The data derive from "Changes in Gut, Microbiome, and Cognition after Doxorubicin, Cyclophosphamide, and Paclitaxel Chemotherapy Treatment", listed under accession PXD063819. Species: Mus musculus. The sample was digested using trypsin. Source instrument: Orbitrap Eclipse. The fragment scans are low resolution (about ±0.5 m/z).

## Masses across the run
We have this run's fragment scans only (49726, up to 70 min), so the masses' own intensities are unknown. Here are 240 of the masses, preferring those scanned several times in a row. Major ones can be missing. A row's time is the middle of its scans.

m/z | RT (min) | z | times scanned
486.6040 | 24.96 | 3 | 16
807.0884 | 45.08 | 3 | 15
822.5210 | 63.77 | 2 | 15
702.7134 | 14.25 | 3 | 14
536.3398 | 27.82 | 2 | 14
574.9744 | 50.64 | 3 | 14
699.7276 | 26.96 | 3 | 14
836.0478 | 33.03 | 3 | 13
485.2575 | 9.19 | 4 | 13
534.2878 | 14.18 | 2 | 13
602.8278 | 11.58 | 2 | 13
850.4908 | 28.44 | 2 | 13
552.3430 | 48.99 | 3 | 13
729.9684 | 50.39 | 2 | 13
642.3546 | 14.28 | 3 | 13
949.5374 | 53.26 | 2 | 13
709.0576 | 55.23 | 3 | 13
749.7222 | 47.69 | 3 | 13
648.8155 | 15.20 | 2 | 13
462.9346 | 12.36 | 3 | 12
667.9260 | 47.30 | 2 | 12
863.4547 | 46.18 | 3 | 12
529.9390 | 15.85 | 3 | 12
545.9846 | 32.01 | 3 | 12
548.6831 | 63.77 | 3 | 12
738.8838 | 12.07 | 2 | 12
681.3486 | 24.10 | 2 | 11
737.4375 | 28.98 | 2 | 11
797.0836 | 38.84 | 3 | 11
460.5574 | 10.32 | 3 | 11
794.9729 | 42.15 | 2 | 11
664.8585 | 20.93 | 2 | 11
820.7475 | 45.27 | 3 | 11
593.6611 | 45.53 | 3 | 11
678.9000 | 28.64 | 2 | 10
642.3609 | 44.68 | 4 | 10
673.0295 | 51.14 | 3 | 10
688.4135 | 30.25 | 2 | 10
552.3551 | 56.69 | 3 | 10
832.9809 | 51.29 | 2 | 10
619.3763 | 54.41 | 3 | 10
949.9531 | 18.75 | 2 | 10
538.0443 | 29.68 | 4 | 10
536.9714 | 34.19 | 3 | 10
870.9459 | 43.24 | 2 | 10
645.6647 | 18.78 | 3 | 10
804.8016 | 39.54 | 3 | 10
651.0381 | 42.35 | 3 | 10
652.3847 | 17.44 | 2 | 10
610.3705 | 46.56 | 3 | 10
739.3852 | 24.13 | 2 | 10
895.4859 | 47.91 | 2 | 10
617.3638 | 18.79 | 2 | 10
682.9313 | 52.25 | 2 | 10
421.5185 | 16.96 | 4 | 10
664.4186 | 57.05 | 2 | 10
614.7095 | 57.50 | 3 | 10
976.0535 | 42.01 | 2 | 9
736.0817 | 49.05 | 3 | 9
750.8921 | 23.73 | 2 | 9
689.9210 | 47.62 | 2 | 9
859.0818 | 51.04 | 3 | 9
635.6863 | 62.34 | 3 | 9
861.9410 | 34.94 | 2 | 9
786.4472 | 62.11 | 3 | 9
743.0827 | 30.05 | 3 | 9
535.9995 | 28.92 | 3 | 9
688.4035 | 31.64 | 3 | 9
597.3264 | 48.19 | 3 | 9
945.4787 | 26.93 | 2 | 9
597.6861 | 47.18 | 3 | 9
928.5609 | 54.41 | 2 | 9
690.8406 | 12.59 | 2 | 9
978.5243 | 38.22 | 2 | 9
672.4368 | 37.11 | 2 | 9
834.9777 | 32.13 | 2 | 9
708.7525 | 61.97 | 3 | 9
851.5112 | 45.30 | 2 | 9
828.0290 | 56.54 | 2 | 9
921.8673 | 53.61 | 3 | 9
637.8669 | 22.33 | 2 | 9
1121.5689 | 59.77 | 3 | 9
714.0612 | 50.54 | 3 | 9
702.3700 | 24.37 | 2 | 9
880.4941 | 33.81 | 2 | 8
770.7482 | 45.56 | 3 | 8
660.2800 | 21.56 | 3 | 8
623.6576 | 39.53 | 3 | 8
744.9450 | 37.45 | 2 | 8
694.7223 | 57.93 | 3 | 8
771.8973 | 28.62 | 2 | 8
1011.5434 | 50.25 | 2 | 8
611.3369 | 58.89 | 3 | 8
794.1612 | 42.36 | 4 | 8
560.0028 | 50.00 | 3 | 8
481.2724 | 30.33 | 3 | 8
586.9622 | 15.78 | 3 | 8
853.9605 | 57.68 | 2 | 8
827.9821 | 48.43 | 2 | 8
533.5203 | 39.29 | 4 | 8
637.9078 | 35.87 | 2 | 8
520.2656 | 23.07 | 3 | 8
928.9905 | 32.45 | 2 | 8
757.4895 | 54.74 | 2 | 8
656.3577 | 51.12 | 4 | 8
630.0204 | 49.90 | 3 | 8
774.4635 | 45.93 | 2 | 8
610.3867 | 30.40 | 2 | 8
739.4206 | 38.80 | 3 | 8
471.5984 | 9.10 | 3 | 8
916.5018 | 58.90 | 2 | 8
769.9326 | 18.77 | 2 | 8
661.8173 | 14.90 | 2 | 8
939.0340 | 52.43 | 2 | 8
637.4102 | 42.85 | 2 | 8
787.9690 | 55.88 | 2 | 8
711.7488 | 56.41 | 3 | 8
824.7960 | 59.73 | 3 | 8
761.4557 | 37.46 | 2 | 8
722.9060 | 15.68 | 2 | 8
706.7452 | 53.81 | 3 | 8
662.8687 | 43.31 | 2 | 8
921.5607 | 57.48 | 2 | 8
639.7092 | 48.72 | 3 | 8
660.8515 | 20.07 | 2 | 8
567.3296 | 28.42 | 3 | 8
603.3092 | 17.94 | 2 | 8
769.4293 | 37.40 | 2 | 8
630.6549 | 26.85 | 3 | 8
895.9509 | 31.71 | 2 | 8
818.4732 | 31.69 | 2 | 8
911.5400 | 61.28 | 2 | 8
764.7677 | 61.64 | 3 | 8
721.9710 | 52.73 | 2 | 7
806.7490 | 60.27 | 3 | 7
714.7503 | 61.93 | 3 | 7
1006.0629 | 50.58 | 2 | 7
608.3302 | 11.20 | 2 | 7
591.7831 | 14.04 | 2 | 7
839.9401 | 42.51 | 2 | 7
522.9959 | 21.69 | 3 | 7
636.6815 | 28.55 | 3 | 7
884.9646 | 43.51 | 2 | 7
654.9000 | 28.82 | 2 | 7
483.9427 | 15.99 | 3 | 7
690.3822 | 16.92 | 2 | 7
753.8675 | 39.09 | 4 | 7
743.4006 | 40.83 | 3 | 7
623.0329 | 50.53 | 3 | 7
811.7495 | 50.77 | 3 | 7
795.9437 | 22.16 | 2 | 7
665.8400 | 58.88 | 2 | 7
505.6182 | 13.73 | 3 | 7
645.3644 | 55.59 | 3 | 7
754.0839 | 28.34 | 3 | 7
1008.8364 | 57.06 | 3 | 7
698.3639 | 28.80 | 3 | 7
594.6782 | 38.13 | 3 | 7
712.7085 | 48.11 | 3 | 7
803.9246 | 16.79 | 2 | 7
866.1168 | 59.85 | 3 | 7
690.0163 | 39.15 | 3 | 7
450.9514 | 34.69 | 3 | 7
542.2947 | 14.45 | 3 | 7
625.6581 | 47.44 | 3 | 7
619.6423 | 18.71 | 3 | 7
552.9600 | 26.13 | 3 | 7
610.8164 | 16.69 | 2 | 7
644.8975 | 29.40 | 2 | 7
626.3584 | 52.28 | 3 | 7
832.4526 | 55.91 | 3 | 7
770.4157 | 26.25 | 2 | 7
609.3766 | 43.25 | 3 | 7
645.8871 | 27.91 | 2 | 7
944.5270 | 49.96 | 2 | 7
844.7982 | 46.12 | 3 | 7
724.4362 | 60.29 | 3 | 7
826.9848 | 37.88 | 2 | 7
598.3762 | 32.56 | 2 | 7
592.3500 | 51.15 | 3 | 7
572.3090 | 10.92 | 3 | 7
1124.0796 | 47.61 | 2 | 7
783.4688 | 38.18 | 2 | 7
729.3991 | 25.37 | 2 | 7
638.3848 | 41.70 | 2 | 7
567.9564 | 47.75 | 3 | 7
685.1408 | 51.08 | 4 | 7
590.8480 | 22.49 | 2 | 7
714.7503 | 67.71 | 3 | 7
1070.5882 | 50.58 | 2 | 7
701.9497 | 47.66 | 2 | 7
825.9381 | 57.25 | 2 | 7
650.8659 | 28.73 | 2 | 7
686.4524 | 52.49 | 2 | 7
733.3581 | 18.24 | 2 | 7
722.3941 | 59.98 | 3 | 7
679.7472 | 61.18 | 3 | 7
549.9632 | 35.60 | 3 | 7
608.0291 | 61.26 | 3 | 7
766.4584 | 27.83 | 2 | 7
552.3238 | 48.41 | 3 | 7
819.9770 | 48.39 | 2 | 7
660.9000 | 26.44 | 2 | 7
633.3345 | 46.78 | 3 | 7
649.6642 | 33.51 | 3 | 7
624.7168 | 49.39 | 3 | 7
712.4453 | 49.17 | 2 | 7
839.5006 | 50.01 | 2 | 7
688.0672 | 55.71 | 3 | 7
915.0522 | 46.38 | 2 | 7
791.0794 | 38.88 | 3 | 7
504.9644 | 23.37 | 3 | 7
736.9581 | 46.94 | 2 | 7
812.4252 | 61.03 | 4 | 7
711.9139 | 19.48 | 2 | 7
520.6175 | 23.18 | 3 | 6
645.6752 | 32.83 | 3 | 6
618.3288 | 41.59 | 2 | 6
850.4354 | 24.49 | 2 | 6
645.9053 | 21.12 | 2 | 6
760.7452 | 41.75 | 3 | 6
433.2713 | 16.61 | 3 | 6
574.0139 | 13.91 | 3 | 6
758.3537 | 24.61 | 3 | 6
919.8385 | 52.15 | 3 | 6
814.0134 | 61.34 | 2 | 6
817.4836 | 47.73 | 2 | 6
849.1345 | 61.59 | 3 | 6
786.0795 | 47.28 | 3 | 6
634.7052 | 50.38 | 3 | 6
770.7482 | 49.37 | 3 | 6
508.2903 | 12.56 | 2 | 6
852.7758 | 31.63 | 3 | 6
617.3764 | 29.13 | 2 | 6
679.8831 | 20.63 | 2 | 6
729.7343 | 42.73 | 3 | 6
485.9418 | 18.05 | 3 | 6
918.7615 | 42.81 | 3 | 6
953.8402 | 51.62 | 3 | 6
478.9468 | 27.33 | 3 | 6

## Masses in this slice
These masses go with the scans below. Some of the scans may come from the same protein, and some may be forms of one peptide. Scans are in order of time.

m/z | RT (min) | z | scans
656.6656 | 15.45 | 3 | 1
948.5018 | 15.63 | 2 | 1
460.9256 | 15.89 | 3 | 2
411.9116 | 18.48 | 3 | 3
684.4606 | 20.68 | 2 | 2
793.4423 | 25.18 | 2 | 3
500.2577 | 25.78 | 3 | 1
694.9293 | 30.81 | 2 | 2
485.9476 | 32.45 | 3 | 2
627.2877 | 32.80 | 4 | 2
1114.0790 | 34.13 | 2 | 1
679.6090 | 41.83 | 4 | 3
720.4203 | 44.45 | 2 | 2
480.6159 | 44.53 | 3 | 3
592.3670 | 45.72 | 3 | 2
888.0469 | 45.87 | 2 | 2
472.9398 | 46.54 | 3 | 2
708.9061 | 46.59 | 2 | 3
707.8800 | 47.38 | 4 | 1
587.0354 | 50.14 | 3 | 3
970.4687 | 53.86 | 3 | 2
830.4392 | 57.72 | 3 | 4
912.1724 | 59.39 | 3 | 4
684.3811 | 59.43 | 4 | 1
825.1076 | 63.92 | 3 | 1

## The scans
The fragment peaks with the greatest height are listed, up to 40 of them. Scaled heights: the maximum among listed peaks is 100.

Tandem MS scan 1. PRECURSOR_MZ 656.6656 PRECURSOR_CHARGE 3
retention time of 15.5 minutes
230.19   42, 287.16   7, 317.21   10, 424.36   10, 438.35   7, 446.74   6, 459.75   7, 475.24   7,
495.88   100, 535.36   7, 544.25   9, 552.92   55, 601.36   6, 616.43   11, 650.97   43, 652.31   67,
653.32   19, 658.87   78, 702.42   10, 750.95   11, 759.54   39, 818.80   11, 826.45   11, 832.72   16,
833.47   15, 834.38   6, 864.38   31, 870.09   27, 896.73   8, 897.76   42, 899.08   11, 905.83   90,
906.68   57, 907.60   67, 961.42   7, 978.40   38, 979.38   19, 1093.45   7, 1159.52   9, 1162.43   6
Candidates:
  [TMT6plex]-SSNK[TMT6plex]DNPDSNFER (very high, 99%)
Peak labels: y2-NH3 (287.16) | b1 (317.21) | b4++ (438.35) | b5++ (495.88) | b6-NH3++ or b6-H2O++ (544.25) | b6++ (552.92) | b7++ (601.36) | precursor-H2O+++ (650.97) | y5 (652.31) | y5 isotope (653.32) | b8++ (658.87) | b9++ (702.42) | b10++ (759.54) | y12++ (826.45) | b11++ (832.72) | y7 (864.38) | b12++ (897.76) | y8-NH3 (961.42) | y8 (978.40) | y8 isotope (979.38) | y9 (1093.45)

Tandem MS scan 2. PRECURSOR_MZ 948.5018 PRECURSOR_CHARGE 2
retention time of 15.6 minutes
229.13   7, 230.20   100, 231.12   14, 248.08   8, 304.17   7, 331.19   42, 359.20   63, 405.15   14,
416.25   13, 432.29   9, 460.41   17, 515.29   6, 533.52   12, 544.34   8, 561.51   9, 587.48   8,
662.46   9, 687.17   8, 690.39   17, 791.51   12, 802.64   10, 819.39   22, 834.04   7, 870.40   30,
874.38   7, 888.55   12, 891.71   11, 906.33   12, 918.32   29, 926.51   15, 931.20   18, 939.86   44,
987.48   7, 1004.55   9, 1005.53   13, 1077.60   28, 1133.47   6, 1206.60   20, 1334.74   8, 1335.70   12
Candidates:
  [TMT6plex]-ETTEESVK[TMT6plex]ETER (very high, 99%)
Peak labels: y2 (304.17) | a1 (331.19) | b1 (359.20) | y3 (405.15) | a2 (432.29) | b2 (460.41) | b3-NH3 (544.34) | a4 (662.46) | b4 (690.39) | a5 (791.51) | b5 (819.39) | y5-NH3 (874.38) | b6-H2O (888.55) | y5 (891.71) | b6 (906.33) | precursor-H2O++ (939.86) | b7-H2O (987.48) | b7 (1005.53) | y7 (1077.60) | y8 (1206.60) | a8 (1334.74) | y9 (1335.70)

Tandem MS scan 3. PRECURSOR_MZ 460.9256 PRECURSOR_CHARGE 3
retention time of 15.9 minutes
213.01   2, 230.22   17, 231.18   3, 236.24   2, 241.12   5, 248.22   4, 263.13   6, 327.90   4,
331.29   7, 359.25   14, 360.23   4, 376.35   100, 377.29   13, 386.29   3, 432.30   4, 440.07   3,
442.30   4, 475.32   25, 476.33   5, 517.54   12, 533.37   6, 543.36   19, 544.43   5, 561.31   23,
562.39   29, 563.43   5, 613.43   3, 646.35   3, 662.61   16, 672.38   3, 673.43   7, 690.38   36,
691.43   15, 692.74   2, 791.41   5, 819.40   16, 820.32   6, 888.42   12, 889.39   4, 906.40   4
Compared with scan 2, this peptide measures about 515.23 Da lighter. Recurring here: scan 2's b1, b4, b5 and b6. Shifted by that mass: that scan's y5 to 376.35 (y1 here), y7 to 562.39 (y3 here).
Candidates:
  [TMT6plex]-ETTEESVK[TMT6plex] (very high, 99%)
Peak labels: a1 (331.29) | b1 (359.25) | b1 isotope (360.23) | y1 (376.35) | y1 isotope (377.29) | a2 (432.30) | b2-H2O (442.30) | y2 (475.32) | y2 isotope (476.33) | a3 (533.37) | b3-H2O (543.36) | b3 (561.31) | y3 (562.39) | y3 isotope (563.43) | b4-H2O (672.38) | y4-H2O (673.43) | b4 (690.38) | b5 (819.40) | b6-H2O (888.42) | b6-H2O isotope (889.39) | b6 (906.40)

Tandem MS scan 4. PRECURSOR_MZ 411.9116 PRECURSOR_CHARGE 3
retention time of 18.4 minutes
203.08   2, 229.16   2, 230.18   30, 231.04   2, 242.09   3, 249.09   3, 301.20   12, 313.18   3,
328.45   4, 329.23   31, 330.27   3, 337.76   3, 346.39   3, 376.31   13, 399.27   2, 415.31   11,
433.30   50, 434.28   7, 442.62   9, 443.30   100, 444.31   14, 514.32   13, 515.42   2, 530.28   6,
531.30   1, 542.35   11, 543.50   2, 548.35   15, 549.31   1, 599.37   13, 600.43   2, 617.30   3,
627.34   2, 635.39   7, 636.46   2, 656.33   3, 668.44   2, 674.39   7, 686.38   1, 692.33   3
Candidates:
  [TMT6plex]-VNVGSDGK[TMT6plex] (very high, 99%)
Peak labels: a1 (301.20) | b1 (329.23) | y1 (376.31) | a2 or y2-H2O (415.31) | y2 (433.30) | y2 isotope (434.28) | b2 (443.30) | b2 isotope (444.31) | a3 (514.32) | y3-H2O (530.28) | y3-H2O isotope (531.30) | b3 (542.35) | b3 isotope (543.50) | y3 (548.35) | y3 isotope (549.31) | b4 (599.37) | b4 isotope (600.43) | y4-H2O (617.30) | y4 (635.39) | y4 isotope (636.46) | y5-H2O (674.39) | b5 (686.38) | y5 (692.33)

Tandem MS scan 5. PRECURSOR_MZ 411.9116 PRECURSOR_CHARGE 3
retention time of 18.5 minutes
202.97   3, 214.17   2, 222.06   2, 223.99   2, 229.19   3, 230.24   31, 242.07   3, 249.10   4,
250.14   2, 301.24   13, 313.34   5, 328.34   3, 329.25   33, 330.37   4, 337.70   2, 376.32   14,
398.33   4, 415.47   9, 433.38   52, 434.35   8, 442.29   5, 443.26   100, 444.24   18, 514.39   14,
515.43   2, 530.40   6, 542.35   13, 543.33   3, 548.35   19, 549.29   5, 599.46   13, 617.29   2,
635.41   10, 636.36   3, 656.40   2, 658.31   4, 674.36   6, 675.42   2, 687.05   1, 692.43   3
Same precursor as scan 4 and at about the same time. Recurring here: that scan's b2, b3, b4, y1, y2, y3, y4 and y5.
Candidates:
  [TMT6plex]-VNVGSDGK[TMT6plex] (very high, 99%)
Peak labels: a1 (301.24) | b1 (329.25) | y5-H2O++ (337.70) | y1 (376.32) | y2 (433.38) | y2 isotope (434.35) | b2 (443.26) | b2 isotope (444.24) | a3 (514.39) | y3-H2O (530.40) | b3 (542.35) | b3 isotope (543.33) | y3 (548.35) | y3 isotope (549.29) | b4 (599.46) | y4 (635.41) | y4 isotope (636.36) | y5-H2O (674.36) | y5-H2O isotope (675.42) | y5 (692.43)

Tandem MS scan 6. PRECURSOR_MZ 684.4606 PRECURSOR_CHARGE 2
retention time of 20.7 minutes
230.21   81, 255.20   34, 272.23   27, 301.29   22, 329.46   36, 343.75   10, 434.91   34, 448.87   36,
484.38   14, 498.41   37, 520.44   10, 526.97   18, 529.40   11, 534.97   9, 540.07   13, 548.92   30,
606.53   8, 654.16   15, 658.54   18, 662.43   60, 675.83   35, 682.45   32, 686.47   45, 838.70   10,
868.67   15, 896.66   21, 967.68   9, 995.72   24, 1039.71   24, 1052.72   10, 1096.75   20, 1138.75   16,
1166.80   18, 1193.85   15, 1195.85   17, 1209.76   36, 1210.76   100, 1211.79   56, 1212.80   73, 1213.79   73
Candidates:
  [TMT6plex]-VK[TMT6plex]PIVTPR (very high, 99%)
Peak labels: y2-NH3 (255.20) | y2 (272.23) | a1 (301.29) | b1 (329.46) | b4++ (448.87) | b5++ (498.41) | y7++ (520.44) | b6++ (548.92) | a2 (658.54) | precursor-H2O++ (675.83) | y6 (682.45) | b2 (686.47) | a4 (868.67) | b4 (896.66) | a5 (967.68) | b5 (995.72) | y7 (1039.71) | b6 (1096.75) | b7 (1193.85)

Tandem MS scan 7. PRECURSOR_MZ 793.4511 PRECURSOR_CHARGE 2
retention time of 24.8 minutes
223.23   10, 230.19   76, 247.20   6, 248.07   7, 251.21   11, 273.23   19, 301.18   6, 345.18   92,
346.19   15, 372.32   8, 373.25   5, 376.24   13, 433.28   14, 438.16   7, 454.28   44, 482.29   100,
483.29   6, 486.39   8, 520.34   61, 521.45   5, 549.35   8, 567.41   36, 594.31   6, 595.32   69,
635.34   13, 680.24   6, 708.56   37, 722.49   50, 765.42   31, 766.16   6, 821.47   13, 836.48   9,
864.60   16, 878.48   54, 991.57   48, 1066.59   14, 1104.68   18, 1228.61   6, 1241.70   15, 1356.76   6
Candidates:
  [TMT6plex]-DHLLGVSDSGK[TMT6plex] (very high, 99%)
Peak labels: b1 (345.18) | y1 (376.24) | y2 (433.28) | a2 (454.28) | b2 (482.29) | b2 isotope (483.29) | y3 (520.34) | y3 isotope (521.45) | a3 (567.41) | b3 (595.32) | y4 (635.34) | b4 (708.56) | y5 (722.49) | b5 (765.42) | y6 (821.47) | a6 (836.48) | b6 (864.60) | y7 (878.48) | y8 (991.57) | b8 (1066.59) | y9 (1104.68) | y10 (1241.70)

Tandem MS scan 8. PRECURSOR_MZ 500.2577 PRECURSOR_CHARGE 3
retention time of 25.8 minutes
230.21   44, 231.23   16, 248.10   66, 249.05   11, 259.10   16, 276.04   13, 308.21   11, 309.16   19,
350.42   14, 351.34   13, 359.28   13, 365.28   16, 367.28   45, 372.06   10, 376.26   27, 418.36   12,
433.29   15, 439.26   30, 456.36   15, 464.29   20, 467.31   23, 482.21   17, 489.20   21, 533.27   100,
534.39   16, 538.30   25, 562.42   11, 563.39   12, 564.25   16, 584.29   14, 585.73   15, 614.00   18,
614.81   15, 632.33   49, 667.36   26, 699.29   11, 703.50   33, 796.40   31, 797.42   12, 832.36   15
Candidates:
  [TMT6plex]-STDVAEEVYTR (very high, 99%)
Peak labels: y2-NH3 (259.10) | y2 (276.04) | b2 (418.36) | y3 (439.26) | b3 (533.27) | b3 isotope (534.39) | y4 (538.30) | b4 (632.33) | y5 (667.36) | b5 (703.50) | y6 (796.40) | y6 isotope (797.42) | b6 (832.36)

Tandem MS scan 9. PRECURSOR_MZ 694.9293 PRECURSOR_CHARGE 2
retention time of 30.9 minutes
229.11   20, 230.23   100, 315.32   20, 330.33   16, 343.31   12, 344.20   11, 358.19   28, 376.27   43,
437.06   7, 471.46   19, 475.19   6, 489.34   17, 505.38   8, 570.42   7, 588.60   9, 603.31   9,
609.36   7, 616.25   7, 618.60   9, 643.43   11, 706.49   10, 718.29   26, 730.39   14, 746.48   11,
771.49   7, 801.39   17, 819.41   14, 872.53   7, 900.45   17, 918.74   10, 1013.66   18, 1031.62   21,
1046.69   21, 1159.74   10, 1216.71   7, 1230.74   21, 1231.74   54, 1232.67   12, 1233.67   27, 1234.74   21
Candidates:
  [TMT6plex]-LGGGESAVLK[TMT6plex] (high, 95%)
Peak labels: a1 (315.32) | b1 (343.31) | y1-H2O (358.19) | y1 (376.27) | y2 (489.34) | y3-H2O (570.42) | y3 (588.60) | b5 (643.43) | b6 (730.39) | y5 (746.48) | b7 (801.39) | a8 (872.53) | b8 (900.45) | b9 (1013.66) | y9 (1046.69)

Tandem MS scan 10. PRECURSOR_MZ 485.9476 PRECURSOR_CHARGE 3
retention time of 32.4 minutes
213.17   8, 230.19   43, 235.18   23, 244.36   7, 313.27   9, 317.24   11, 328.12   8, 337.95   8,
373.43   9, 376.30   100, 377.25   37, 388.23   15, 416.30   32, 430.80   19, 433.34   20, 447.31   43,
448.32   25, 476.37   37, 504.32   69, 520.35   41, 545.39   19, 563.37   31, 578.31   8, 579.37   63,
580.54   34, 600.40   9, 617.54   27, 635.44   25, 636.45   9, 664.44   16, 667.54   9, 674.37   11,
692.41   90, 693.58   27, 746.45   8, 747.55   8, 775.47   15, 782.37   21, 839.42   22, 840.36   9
Candidates:
  [TMT6plex]-FVSEM[Oxidation]LQK[TMT6plex] (very high, 99%)
Peak labels: b4-H2O++ (337.95) | y1 (376.30) | y5++ (447.31) | b2 (476.37) | y2 (504.32) | b3-H2O (545.39) | b3 (563.37) | y3-NH3 (600.40) | y3 (617.54) | b4-H2O (674.37) | b4 (692.41) | b4 isotope (693.58) | y4-H2O (746.45) | b5 (839.42) | b5 isotope (840.36)

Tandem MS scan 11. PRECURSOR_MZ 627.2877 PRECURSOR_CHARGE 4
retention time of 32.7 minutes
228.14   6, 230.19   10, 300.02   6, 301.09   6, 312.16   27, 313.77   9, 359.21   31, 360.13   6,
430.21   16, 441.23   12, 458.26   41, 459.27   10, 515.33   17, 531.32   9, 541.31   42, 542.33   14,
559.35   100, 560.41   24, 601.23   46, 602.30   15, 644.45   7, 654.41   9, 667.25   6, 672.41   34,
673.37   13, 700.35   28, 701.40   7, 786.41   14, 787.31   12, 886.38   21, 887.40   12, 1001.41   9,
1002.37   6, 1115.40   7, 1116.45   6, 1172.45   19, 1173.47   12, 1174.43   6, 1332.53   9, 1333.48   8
Candidates:
  [TMT6plex]-EVTINADTTC[Carbamidomethyl]GNDWVC[Carbamidomethyl]EHR (very high, 99%)
Peak labels: y4++ (301.09) | y2 (312.16) | b1 (359.21) | b1 isotope (360.13) | a2 (430.21) | y3 (441.23) | b2 (458.26) | b2 isotope (459.27) | a3 (531.32) | b3-H2O (541.31) | b3-H2O isotope (542.33) | b3 (559.35) | b3 isotope (560.41) | y4 (601.23) | y4 isotope (602.30) | a4 (644.45) | b4-H2O (654.41) | y10++ (667.25) | b4 (672.41) | b4 isotope (673.37) | y5 (700.35) | y5 isotope (701.40) | b5 (786.41) | y6 (886.38) | y6 isotope (887.40) | y7 (1001.41) | y7 isotope (1002.37) | y8 (1115.40) | y8 isotope (1116.45) | y9 (1172.45) | y9 isotope (1173.47) | y10 (1332.53) | y10 isotope (1333.48)

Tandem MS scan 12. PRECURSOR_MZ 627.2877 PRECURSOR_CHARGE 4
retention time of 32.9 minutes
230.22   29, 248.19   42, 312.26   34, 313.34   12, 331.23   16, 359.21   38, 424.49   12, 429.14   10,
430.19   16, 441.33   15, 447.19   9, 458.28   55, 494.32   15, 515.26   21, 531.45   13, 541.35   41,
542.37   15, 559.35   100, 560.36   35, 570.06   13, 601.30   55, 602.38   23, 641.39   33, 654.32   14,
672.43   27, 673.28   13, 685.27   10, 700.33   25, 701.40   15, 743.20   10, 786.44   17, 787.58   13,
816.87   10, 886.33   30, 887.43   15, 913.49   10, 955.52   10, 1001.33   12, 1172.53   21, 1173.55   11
The same precursor as scan 11 and at about the same time. Shared peaks include that scan's b5, y2, y3, y4, y5, y6, y7 and y9.
Candidates:
  [TMT6plex]-EVTINADTTC[Carbamidomethyl]GNDWVC[Carbamidomethyl]EHR (very high, 99%)
Peak labels: y2 (312.26) | a1 (331.23) | b1 (359.21) | y3 (441.33) | b2 (458.28) | a3 (531.45) | b3-H2O (541.35) | b3-H2O isotope (542.37) | b3 (559.35) | b3 isotope (560.36) | y4 (601.30) | y4 isotope (602.38) | b4 (672.43) | b4 isotope (673.28) | y5 (700.33) | y5 isotope (701.40) | b5 (786.44) | y6 (886.33) | y6 isotope (887.43) | b7-NH3 (955.52) | y7 (1001.33) | y9 (1172.53) | y9 isotope (1173.55)

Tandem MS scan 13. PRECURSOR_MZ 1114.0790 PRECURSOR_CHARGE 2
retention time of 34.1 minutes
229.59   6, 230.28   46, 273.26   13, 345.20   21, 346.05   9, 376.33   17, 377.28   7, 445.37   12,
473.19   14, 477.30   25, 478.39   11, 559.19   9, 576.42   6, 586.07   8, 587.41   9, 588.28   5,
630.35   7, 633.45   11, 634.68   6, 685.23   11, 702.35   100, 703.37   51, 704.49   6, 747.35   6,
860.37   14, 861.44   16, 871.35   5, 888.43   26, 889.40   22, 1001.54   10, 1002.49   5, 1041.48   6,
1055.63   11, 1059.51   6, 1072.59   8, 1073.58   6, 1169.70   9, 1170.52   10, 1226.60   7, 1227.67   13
Candidates:
  [TMT6plex]-DQNDWIGPPNNNGVTK[TMT6plex] (very high, 99%)
Peak labels: b1 (345.20) | y1 (376.33) | a2 (445.37) | b2 (473.19) | y2 (477.30) | y2 isotope (478.39) | a3 (559.19) | y3 (576.42) | b3 (587.41) | y4 (633.45) | b4-NH3 (685.23) | b4 (702.35) | b4 isotope (703.37) | y5 (747.35) | a5 (860.37) | y6 (861.44) | b5-NH3 (871.35) | b5 (888.43) | b6 (1001.54) | b6 isotope (1002.49) | b7-NH3 (1041.48) | y8-NH3 (1055.63) | y8 (1072.59) | y8 isotope (1073.58) | y9 (1169.70) | y10 (1226.60)

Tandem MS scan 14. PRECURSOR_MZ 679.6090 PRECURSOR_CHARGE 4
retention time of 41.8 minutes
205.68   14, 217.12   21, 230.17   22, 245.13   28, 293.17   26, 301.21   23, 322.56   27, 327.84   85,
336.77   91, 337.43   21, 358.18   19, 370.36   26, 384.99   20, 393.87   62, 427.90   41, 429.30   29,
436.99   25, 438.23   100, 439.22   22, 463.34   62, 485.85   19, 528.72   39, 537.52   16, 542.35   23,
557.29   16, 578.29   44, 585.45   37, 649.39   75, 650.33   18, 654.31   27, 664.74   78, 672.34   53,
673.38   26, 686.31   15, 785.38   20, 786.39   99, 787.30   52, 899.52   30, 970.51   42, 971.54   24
Candidates:
  [TMT6plex]-AHFSISNSAEDPFIAIHADSK[TMT6plex] (very high, 99%)
Peak labels: b3++ (293.17) | b1 (301.21) | b4++ (336.77) | y1-H2O (358.18) | b6++ (436.99) | b2 (438.23) | b2 isotope (439.22) | y2 (463.34) | y7++ (485.85) | b8++ (537.52) | y8++ or y13-H2O+++ (542.35) | a3 (557.29) | y3 (578.29) | b3 (585.45) | y4 (649.39) | y4 isotope (650.33) | b4-H2O (654.31) | y10++ (664.74) | b4 (672.34) | b4 isotope (673.38) | b11-NH3++ or b11-H2O++ (686.31) | b5 (785.38) | y5 (786.39) | y5 isotope (787.30) | y6 (899.52) | y7 (970.51) | y7 isotope (971.54)

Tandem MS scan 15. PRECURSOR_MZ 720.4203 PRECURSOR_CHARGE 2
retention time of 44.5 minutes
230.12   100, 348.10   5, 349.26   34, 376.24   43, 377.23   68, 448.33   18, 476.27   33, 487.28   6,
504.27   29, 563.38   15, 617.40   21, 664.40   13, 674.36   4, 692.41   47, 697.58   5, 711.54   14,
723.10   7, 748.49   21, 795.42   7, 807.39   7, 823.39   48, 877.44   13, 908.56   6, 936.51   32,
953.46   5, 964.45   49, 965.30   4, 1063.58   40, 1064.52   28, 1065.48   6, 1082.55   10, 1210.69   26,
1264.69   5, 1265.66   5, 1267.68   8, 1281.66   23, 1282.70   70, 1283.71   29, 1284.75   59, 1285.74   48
Compared with scan 10, this peptide measures about 15.99 Da lighter. Recurring here: that scan's b2, b3, b4, y1, y2 and y3. Moved by the same mass: that scan's b5 to 823.39.
Candidates:
  [TMT6plex]-FVSEMLQK[TMT6plex] (very high, 99%)
Peak labels: a1 (349.26) | y1 (376.24) | b1 (377.23) | a2 (448.33) | b2 (476.27) | y2-NH3 (487.28) | y2 (504.27) | b3 (563.38) | y3 (617.40) | a4 (664.40) | b4-H2O (674.36) | b4 (692.41) | precursor-H2O++ (711.54) | y4 (748.49) | a5 (795.42) | b5 (823.39) | y5 (877.44) | a6 (908.56) | b6 (936.51) | y6 (964.45) | y6 isotope (965.30) | y7 (1063.58)

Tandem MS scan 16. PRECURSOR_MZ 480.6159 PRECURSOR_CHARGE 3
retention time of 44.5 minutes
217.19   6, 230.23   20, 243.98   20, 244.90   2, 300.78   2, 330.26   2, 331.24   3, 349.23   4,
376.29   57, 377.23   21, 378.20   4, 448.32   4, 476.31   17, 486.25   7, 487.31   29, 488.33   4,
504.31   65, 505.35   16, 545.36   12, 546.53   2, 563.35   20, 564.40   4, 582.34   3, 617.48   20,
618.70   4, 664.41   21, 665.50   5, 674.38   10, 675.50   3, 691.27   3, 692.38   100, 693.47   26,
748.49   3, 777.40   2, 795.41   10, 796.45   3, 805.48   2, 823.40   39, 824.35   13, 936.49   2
The same neutral mass as scan 15, at another charge and at about the same time. Shared peaks include that scan's b3, b4, b5, b6, y1, y2, y3 and y4.
Candidates:
  [TMT6plex]-FVSEMLQK[TMT6plex] (very high, 99%)
Peak labels: a1 (349.23) | y1 (376.29) | a2 (448.32) | b2 (476.31) | y2-H2O (486.25) | y2-NH3 (487.31) | y2-NH3 isotope (488.33) | y2 (504.31) | y2 isotope (505.35) | b3-H2O (545.36) | b3-H2O isotope (546.53) | b3 (563.35) | b3 isotope (564.40) | y3 (617.48) | a4 (664.41) | b4-H2O (674.38) | b4-H2O isotope (675.50) | b4 (692.38) | b4 isotope (693.47) | y4 (748.49) | a5 (795.41) | b5-H2O (805.48) | b5 (823.40) | b5 isotope (824.35) | b6 (936.49)

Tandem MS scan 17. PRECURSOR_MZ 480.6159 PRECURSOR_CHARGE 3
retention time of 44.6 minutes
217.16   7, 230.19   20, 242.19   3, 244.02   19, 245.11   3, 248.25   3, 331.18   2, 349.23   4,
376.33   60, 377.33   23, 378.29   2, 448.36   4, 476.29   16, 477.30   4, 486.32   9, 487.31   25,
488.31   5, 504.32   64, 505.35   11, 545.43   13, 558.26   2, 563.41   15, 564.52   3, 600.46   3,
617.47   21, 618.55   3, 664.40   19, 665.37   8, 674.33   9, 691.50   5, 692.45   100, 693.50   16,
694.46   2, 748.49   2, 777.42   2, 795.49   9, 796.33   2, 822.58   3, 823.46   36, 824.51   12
Same precursor as scan 16 and at about the same time. Shared peaks include that scan's b2, b3, b4, b5, y1, y2, y3 and y4.
Candidates:
  [TMT6plex]-FVSEMLQK[TMT6plex] (very high, 99%)
Peak labels: a1 (349.23) | y1 (376.33) | a2 (448.36) | b2 (476.29) | b2 isotope (477.30) | y2-H2O (486.32) | y2-NH3 (487.31) | y2-NH3 isotope (488.31) | y2 (504.32) | y2 isotope (505.35) | b3-H2O (545.43) | b3 (563.41) | b3 isotope (564.52) | y3-NH3 (600.46) | y3 (617.47) | y3 isotope (618.55) | b4-H2O (674.33) | b4 (692.45) | b4 isotope (693.50) | y4 (748.49) | b5 (823.46) | b5 isotope (824.51)

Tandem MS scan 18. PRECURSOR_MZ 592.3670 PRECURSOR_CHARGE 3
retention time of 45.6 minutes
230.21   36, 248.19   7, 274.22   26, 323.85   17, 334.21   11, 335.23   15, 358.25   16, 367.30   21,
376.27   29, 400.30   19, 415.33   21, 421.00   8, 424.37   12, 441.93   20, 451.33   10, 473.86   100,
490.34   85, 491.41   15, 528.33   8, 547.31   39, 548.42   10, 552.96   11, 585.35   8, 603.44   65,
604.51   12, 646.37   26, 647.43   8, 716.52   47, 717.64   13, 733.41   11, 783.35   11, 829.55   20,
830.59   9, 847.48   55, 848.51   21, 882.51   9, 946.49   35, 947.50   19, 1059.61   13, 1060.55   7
Candidates:
  [TMT6plex]-AVM[Oxidation]VSNVLLINK[TMT6plex] (very high, 99%)
Peak labels: b3++ (274.22) | b4++ (323.85) | y1-H2O (358.25) | b5++ (367.30) | y1 (376.27) | b2 (400.30) | y5++ or b6-H2O++ (415.33) | b6++ (424.37) | b7++ (473.86) | y2 (490.34) | y2 isotope (491.41) | b3 (547.31) | b3 isotope (548.42) | y3-H2O (585.35) | y3 (603.44) | y3 isotope (604.51) | b4 (646.37) | b4 isotope (647.43) | y4 (716.52) | y4 isotope (717.64) | b5 (733.41) | y5 (829.55) | y5 isotope (830.59) | b6 (847.48) | b6 isotope (848.51) | b7 (946.49) | b7 isotope (947.50) | b8 (1059.61) | b8 isotope (1060.55)

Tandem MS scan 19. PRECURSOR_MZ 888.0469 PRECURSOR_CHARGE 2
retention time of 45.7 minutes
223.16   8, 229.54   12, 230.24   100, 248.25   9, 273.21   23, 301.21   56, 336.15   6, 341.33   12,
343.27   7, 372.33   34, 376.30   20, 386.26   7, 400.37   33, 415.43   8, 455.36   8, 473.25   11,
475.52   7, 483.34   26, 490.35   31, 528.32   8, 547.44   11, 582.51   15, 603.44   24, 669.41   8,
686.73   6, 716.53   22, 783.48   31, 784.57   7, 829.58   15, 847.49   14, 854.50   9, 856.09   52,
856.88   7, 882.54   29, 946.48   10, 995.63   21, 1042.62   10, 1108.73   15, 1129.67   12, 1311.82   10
Same neutral mass as scan 18, in a different charge state and at about the same time. Shared peaks include that scan's b3, b6, b7, y1, y2, y3, y4 and y5.
Candidates:
  [TMT6plex]-AVM[Oxidation]VSNVLLINK[TMT6plex] (very high, 99%)
Peak labels: a1 (273.21) | b1 (301.21) | a2 (372.33) | y1 (376.30) | b2 (400.37) | y2-NH3 (473.25) | y2 (490.35) | b3 (547.44) | y3 (603.44) | y4 (716.53) | y5 (829.58) | b6 (847.49) | b7 (946.48) | y7 or b8-NH3 (1042.62) | y8 (1129.67)

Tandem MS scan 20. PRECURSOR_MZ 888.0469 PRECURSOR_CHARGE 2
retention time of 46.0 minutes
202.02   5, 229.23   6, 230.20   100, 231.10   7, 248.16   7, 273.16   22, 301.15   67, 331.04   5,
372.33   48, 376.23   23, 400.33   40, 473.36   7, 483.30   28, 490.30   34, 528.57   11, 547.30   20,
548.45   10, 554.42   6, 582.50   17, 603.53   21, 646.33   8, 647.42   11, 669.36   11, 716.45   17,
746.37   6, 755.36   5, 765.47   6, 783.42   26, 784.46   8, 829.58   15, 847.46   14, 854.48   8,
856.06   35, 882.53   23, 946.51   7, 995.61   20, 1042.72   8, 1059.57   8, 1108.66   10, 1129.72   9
The same precursor as scan 19 and at about the same time. Recurring here: that scan's b6, b7, y1, y2, y3, y4, y5 and y8.
Candidates:
  [TMT6plex]-AVM[Oxidation]VSNVLLINK[TMT6plex] (very high, 99%)
Peak labels: a1 (273.16) | b1 (301.15) | a2 (372.33) | y1 (376.23) | b2 (400.33) | y2-NH3 (473.36) | y2 (490.30) | b3 (547.30) | b3 isotope (548.45) | y3 (603.53) | b4 (646.33) | y4 (716.45) | y5 (829.58) | b6 (847.46) | b7 (946.51) | y7 (1042.72) | b8 (1059.57) | y8 (1129.72)

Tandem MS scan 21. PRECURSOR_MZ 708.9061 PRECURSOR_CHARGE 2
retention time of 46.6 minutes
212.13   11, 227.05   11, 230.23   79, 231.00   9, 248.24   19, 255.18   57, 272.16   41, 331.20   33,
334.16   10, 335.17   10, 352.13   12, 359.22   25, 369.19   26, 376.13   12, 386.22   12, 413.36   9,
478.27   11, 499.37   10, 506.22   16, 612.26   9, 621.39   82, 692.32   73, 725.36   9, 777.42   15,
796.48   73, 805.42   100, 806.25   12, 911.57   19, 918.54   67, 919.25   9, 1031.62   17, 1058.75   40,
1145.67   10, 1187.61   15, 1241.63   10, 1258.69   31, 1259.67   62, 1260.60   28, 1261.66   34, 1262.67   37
Candidates:
  [TMT6plex]-EFDALLINPR (very high, 99%)
Peak labels: y2-NH3 (255.18) | y2 (272.16) | a1 (331.20) | b1 (359.22) | y3-NH3 (369.19) | y3 (386.22) | a2 (478.27) | y4 (499.37) | b2 (506.22) | y5 (612.26) | b3 (621.39) | b4 (692.32) | y6 (725.36) | a5 (777.42) | y7 (796.48) | b5 (805.42) | b5 isotope (806.25) | y8 (911.57) | b6 (918.54) | b7 (1031.62) | y9 (1058.75) | b8 (1145.67)

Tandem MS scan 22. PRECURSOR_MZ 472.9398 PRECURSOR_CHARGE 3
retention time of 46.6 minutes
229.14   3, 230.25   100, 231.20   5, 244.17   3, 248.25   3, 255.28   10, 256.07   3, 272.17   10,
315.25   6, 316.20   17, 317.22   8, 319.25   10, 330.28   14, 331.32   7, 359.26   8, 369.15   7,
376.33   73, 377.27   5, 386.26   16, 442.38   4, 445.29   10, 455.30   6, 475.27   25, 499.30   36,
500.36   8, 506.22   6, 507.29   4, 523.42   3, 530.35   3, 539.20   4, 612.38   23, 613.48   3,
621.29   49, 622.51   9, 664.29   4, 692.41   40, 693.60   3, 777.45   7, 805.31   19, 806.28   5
Same neutral mass as scan 21, at another charge and at about the same time. Recurring here: scan 21's b2, b3, b4, b5, y2, y3, y4 and y5.
Candidates:
  [TMT6plex]-EFDALLINPR (very high, 99%)
Peak labels: y2 (272.17) | b1 (359.26) | y3-NH3 (369.15) | y3 (386.26) | y4 (499.30) | y4 isotope (500.36) | b2 (506.22) | y5 (612.38) | y5 isotope (613.48) | b3 (621.29) | b4 (692.41) | b4 isotope (693.60) | b5 (805.31) | b5 isotope (806.28)

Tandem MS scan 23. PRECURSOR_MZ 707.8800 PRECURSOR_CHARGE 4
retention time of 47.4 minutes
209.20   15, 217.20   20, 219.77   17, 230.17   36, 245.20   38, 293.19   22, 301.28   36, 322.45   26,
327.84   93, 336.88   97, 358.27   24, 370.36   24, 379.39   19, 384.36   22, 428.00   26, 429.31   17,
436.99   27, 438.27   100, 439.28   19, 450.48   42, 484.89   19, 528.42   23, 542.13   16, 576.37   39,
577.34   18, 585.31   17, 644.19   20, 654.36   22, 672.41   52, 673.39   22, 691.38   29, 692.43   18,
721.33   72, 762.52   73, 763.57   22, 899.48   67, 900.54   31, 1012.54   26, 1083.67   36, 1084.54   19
Relative to scan 14, this peptide measures about 113.08 Da heavier. The peaks in common include scan 14's b1, b2, b3, b3++, b4, b4++ and b6++. Moved by the same mass: scan 14's y2 to 576.37 (y3 here), y3 to 691.38 (y4 here), y4 to 762.52 (y5 here), y5 to 899.48 (y6 here), y6 to 1012.54 (y7 here).
Candidates:
  [TMT6plex]-AHFSISNSAEDPFIAIHADSK[TMT6plex]L (very high, 99%)
Peak labels: b2++ (219.77) | y2++ (245.20) | b3++ (293.19) | b1 (301.28) | b4++ (336.88) | b6++ (436.99) | b2 (438.27) | b2 isotope (439.28) | y6++ (450.48) | y3 (576.37) | y3 isotope (577.34) | b3 (585.31) | b4-H2O (654.36) | b4 (672.41) | y4 (691.38) | y11++ (721.33) | y5 (762.52) | y5 isotope (763.57) | y6 (899.48) | y6 isotope (900.54) | y7 (1012.54) | y8 (1083.67) | y8 isotope (1084.54)

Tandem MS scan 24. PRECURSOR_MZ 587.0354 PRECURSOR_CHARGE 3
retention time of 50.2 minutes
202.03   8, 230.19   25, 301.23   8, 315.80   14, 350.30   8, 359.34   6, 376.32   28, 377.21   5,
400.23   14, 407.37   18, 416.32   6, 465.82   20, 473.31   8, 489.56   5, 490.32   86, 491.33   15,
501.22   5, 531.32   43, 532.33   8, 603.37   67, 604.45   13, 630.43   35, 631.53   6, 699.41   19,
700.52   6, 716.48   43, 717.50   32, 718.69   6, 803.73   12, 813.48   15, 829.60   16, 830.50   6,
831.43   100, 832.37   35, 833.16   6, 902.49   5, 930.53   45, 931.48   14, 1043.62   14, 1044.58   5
Against scan 18, the neutral mass is about 15.99 Da lighter. The peaks in common include scan 18's b2, y1, y2, y3, y4 and y5. Moved by the same mass, divided by the ion's charge: scan 18's b3 to 531.32, b4 to 630.43, b4++ to 315.80, b6 to 831.43, b6++ to 416.32.
Candidates:
  [TMT6plex]-AVMVSNVLLINK[TMT6plex] (very high, 99%)
Peak labels: b1 (301.23) | b4++ (315.80) | y1 (376.32) | y1 isotope (377.21) | b2 (400.23) | b6-H2O++ (407.37) | b6++ (416.32) | b7++ (465.82) | y2-NH3 (473.31) | y2 (490.32) | y2 isotope (491.33) | b3 (531.32) | b3 isotope (532.33) | y3 (603.37) | y3 isotope (604.45) | b4 (630.43) | b4 isotope (631.53) | b5-H2O (699.41) | b5-H2O isotope (700.52) | y4 (716.48) | b6-H2O (813.48) | y5 (829.60) | y5 isotope (830.50) | b6 (831.43) | b6 isotope (832.37) | b7 (930.53) | b7 isotope (931.48) | b8 (1043.62) | b8 isotope (1044.58)

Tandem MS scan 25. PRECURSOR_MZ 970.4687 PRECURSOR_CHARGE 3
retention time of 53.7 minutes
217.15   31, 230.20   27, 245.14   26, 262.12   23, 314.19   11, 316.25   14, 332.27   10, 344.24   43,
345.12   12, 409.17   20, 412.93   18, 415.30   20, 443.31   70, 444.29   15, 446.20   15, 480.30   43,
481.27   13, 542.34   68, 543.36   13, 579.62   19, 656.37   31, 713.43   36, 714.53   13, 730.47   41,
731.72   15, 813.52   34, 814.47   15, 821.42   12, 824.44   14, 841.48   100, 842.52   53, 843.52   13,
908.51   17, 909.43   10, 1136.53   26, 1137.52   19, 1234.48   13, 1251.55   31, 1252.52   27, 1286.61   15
Candidates:
  [TMT6plex]-NVVNGQPFSNWWDNNSNQVAFSR (very high, 99%)
Peak labels: y2-NH3 (245.14) | y2 (262.12) | a1 (316.25) | b1 (344.24) | y3 (409.17) | a2 (415.30) | b2 (443.31) | b2 isotope (444.29) | y4 (480.30) | y4 isotope (481.27) | b3 (542.34) | b3 isotope (543.36) | b4 (656.37) | b5 (713.43) | b5 isotope (714.53) | a6 (813.52) | y7 (821.42) | b6-NH3 (824.44) | b6 (841.48) | b6 isotope (842.52) | y8 (908.51) | y8 isotope (909.43) | y10 (1136.53) | y10 isotope (1137.52) | y21++ or y11-NH3 (1234.48) | y11 (1251.55) | y11 isotope (1252.52) | b10 (1286.61)

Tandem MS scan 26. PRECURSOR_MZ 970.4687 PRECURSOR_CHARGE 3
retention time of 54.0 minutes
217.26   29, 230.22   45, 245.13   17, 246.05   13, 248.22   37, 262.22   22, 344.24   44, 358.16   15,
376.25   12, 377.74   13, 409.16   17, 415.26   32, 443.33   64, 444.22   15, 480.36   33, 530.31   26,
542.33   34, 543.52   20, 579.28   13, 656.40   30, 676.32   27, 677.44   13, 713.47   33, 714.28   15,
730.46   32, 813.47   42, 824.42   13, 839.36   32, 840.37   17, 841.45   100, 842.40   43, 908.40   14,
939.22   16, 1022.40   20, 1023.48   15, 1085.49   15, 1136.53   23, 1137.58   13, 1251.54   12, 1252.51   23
Same precursor as scan 25 and at about the same time. Recurring here: scan 25's b5, b6, y2, y3, y4, y8, y10 and y11.
Candidates:
  [TMT6plex]-NVVNGQPFSNWWDNNSNQVAFSR (very high, 99%)
Peak labels: y2-NH3 (245.13) | y2 (262.22) | b1 (344.24) | y3 (409.16) | a2 (415.26) | b2 (443.33) | b2 isotope (444.22) | y4 (480.36) | b3 (542.33) | y5 (579.28) | b4 (656.40) | b5 (713.47) | b5 isotope (714.28) | a6 (813.47) | b6-NH3 (824.42) | b6 (841.45) | b6 isotope (842.40) | y8 (908.40) | y9 (1022.40) | y9 isotope (1023.48) | b8 (1085.49) | y10 (1136.53) | y10 isotope (1137.58) | y11 (1251.54)

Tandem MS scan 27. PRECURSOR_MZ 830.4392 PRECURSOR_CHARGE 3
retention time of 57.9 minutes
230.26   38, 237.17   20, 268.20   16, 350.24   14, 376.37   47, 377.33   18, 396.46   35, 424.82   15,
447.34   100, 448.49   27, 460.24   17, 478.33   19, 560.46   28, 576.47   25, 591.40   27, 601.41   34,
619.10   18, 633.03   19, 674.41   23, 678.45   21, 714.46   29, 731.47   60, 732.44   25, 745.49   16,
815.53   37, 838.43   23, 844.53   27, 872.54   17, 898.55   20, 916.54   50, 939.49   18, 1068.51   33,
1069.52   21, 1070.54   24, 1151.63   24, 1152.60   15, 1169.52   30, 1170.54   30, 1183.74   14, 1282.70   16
Candidates:
  [TMT6plex]-FTLSC[Carbamidomethyl]TETLM[Oxidation]SELGNIAK[TMT6plex] (very high, 99%)
Peak labels: y1 (376.37) | y2 (447.34) | y2 isotope (448.49) | b2-H2O (460.24) | b2 (478.33) | y3 (560.46) | b3 (591.40) | b9-H2O++ (633.03) | y4 (674.41) | b4 (678.45) | y5-NH3 (714.46) | y5 (731.47) | y5 isotope (732.44) | b5 (838.43) | y6 (844.53) | b6 (939.49) | b7 (1068.51) | b7 isotope (1069.52) | b8-H2O (1151.63) | b8-H2O isotope (1152.60) | b8 (1169.52) | b9 (1282.70)

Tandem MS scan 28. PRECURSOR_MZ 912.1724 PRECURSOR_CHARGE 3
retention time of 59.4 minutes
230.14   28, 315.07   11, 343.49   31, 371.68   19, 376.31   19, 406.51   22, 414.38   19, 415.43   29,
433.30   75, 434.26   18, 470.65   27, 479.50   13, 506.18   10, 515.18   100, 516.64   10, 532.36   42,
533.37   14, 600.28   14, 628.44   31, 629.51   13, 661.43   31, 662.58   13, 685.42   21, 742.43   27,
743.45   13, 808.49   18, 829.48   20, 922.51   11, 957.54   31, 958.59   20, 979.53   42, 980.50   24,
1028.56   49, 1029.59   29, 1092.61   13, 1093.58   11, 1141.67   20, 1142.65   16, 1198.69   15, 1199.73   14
Candidates:
  [TMT6plex]-LATLGGSQALGLDSEIGNFEVGK[TMT6plex] (very high, 99%)
Peak labels: y1 (376.31) | b2 (414.38) | b7++ or y2-H2O (415.43) | y2 (433.30) | y2 isotope (434.26) | b8++ (479.50) | y3 (532.36) | y3 isotope (533.37) | b4 (628.44) | b4 isotope (629.51) | y4 (661.43) | y4 isotope (662.58) | b5 (685.42) | b6 (742.43) | b6 isotope (743.45) | y5 (808.49) | b7 (829.48) | y6 (922.51) | b8 (957.54) | b8 isotope (958.59) | y7 (979.53) | y7 isotope (980.50) | b9 (1028.56) | b9 isotope (1029.59) | y8 (1092.61) | y8 isotope (1093.58) | b10 (1141.67) | b10 isotope (1142.65) | b11 (1198.69) | b11 isotope (1199.73)

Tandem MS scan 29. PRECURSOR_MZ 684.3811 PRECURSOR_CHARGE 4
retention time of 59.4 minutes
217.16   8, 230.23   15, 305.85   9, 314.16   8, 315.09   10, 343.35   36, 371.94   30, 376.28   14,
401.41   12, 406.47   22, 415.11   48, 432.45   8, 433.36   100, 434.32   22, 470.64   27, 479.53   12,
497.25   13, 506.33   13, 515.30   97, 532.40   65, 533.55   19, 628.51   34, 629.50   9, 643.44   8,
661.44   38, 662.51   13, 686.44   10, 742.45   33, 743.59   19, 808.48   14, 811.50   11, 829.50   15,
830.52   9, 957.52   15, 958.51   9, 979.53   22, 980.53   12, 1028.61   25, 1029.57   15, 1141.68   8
Same neutral mass as scan 28, in a different charge state and at about the same time. Recurring here: scan 28's b9, b10, y1, y2, y3, y4, y5 and y7.
Candidates:
  [TMT6plex]-LATLGGSQALGLDSEIGNFEVGK[TMT6plex] (very high, 99%)
Peak labels: y2++ (217.16) | b1 (343.35) | b6++ (371.94) | y1 (376.28) | y2 (433.36) | y2 isotope (434.32) | b8++ (479.53) | b3-H2O (497.25) | b3 (515.30) | y3 (532.40) | y3 isotope (533.55) | b4 (628.51) | b4 isotope (629.50) | y4-H2O (643.44) | y4 (661.44) | y4 isotope (662.51) | b6 (742.45) | b6 isotope (743.59) | y5 (808.48) | b7-H2O (811.50) | b7 (829.50) | b7 isotope (830.52) | b8 (957.52) | b8 isotope (958.51) | y7 (979.53) | y7 isotope (980.53) | b9 (1028.61) | b9 isotope (1029.57) | b10 (1141.68)

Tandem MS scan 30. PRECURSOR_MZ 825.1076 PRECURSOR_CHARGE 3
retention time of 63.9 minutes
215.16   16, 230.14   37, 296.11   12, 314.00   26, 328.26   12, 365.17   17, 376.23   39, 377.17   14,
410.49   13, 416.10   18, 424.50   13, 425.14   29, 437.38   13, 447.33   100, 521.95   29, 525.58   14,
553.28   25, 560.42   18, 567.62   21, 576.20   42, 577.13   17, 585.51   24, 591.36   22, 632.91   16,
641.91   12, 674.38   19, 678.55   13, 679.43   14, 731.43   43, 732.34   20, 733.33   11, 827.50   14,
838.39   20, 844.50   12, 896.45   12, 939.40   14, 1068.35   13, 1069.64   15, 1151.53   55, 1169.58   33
Compared with scan 27, the neutral mass is about 15.99 Da lighter. Shared peaks include that scan's b7, b8, y1, y2, y3, y4, y5 and y6.
Candidates:
  [TMT6plex]-FTLSC[Carbamidomethyl]TETLMSELGNIAK[TMT6plex] (very high, 99%)
Peak labels: y1 (376.23) | y2 (447.33) | y3 (560.42) | b3 (591.36) | b9-H2O++ (632.91) | b9++ (641.91) | y4 (674.38) | y5 (731.43) | y5 isotope (732.34) | y6-NH3 (827.50) | b5 (838.39) | y6 (844.50) | b6 (939.40) | b7 (1068.35) | b8-H2O (1151.53) | b8 (1169.58)

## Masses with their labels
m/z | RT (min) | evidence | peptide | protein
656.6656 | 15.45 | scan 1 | [TMT6plex]-SSNK[TMT6plex]DNPDSNFER | Itga8
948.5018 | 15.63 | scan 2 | [TMT6plex]-ETTEESVK[TMT6plex]ETER | Gda
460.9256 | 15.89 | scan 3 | [TMT6plex]-ETTEESVK[TMT6plex] | Gda
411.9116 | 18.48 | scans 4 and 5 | [TMT6plex]-VNVGSDGK[TMT6plex] | Amy2a5
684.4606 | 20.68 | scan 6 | [TMT6plex]-VK[TMT6plex]PIVTPR | Gda
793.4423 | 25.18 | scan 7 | [TMT6plex]-DHLLGVSDSGK[TMT6plex] | Gda
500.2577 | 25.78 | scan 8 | [TMT6plex]-STDVAEEVYTR | Gda
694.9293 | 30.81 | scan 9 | [TMT6plex]-LGGGESAVLK[TMT6plex] | Itga8
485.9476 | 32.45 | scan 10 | [TMT6plex]-FVSEM[Oxidation]LQK[TMT6plex] | Gda
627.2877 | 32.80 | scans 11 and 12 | [TMT6plex]-EVTINADTTC[Carbamidomethyl]GNDWVC[Carbamidomethyl]EHR | Amy2a5
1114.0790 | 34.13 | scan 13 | [TMT6plex]-DQNDWIGPPNNNGVTK[TMT6plex] | Amy2a5
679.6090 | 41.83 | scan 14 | [TMT6plex]-AHFSISNSAEDPFIAIHADSK[TMT6plex] | Amy2a5
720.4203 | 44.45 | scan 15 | [TMT6plex]-FVSEMLQK[TMT6plex] | Gda
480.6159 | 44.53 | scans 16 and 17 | [TMT6plex]-FVSEMLQK[TMT6plex] | Gda
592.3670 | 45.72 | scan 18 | [TMT6plex]-AVM[Oxidation]VSNVLLINK[TMT6plex] | Gda
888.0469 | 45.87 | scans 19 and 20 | [TMT6plex]-AVM[Oxidation]VSNVLLINK[TMT6plex] | Gda
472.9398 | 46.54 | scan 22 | [TMT6plex]-EFDALLINPR | Gda
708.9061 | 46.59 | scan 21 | [TMT6plex]-EFDALLINPR | Gda
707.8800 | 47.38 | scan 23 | [TMT6plex]-AHFSISNSAEDPFIAIHADSK[TMT6plex]L | Amy2a5
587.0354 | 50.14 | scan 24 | [TMT6plex]-AVMVSNVLLINK[TMT6plex] | Gda
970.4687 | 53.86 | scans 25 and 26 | [TMT6plex]-NVVNGQPFSNWWDNNSNQVAFSR | Amy2a5
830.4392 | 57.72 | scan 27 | [TMT6plex]-FTLSC[Carbamidomethyl]TETLM[Oxidation]SELGNIAK[TMT6plex] | Gda
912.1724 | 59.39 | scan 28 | [TMT6plex]-LATLGGSQALGLDSEIGNFEVGK[TMT6plex] | Gda
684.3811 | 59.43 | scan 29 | [TMT6plex]-LATLGGSQALGLDSEIGNFEVGK[TMT6plex] | Gda
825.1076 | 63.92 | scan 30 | [TMT6plex]-FTLSC[Carbamidomethyl]TETLMSELGNIAK[TMT6plex] | Gda

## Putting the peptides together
- Scans 1 and 9: 2 peptides of Integrin alpha-8 (Itga8, A2ARA8). These scans cover residues 763-775 and 938-947 of its 1062 residues.
- Scans 2, 3, 6, 7, 8, 10, 15, 16, 17, 18, 19, 20, 21, 22, 24, 27, 28, 29 and 30: 10 peptides of Guanine deaminase (Gda, Q9R111). These scans cover residues 31-41, 116-126, 182-201, 206-231, 346-357 and 371-403 of its 454 residues.
- Scans 4, 5, 11, 12, 13, 14, 23, 25 and 26: 6 peptides of Pancreatic alpha-amylase 2a5 (Amy2a5, P00688). These scans cover residues 365-399, 411-433 and 479-508 of its 508 residues.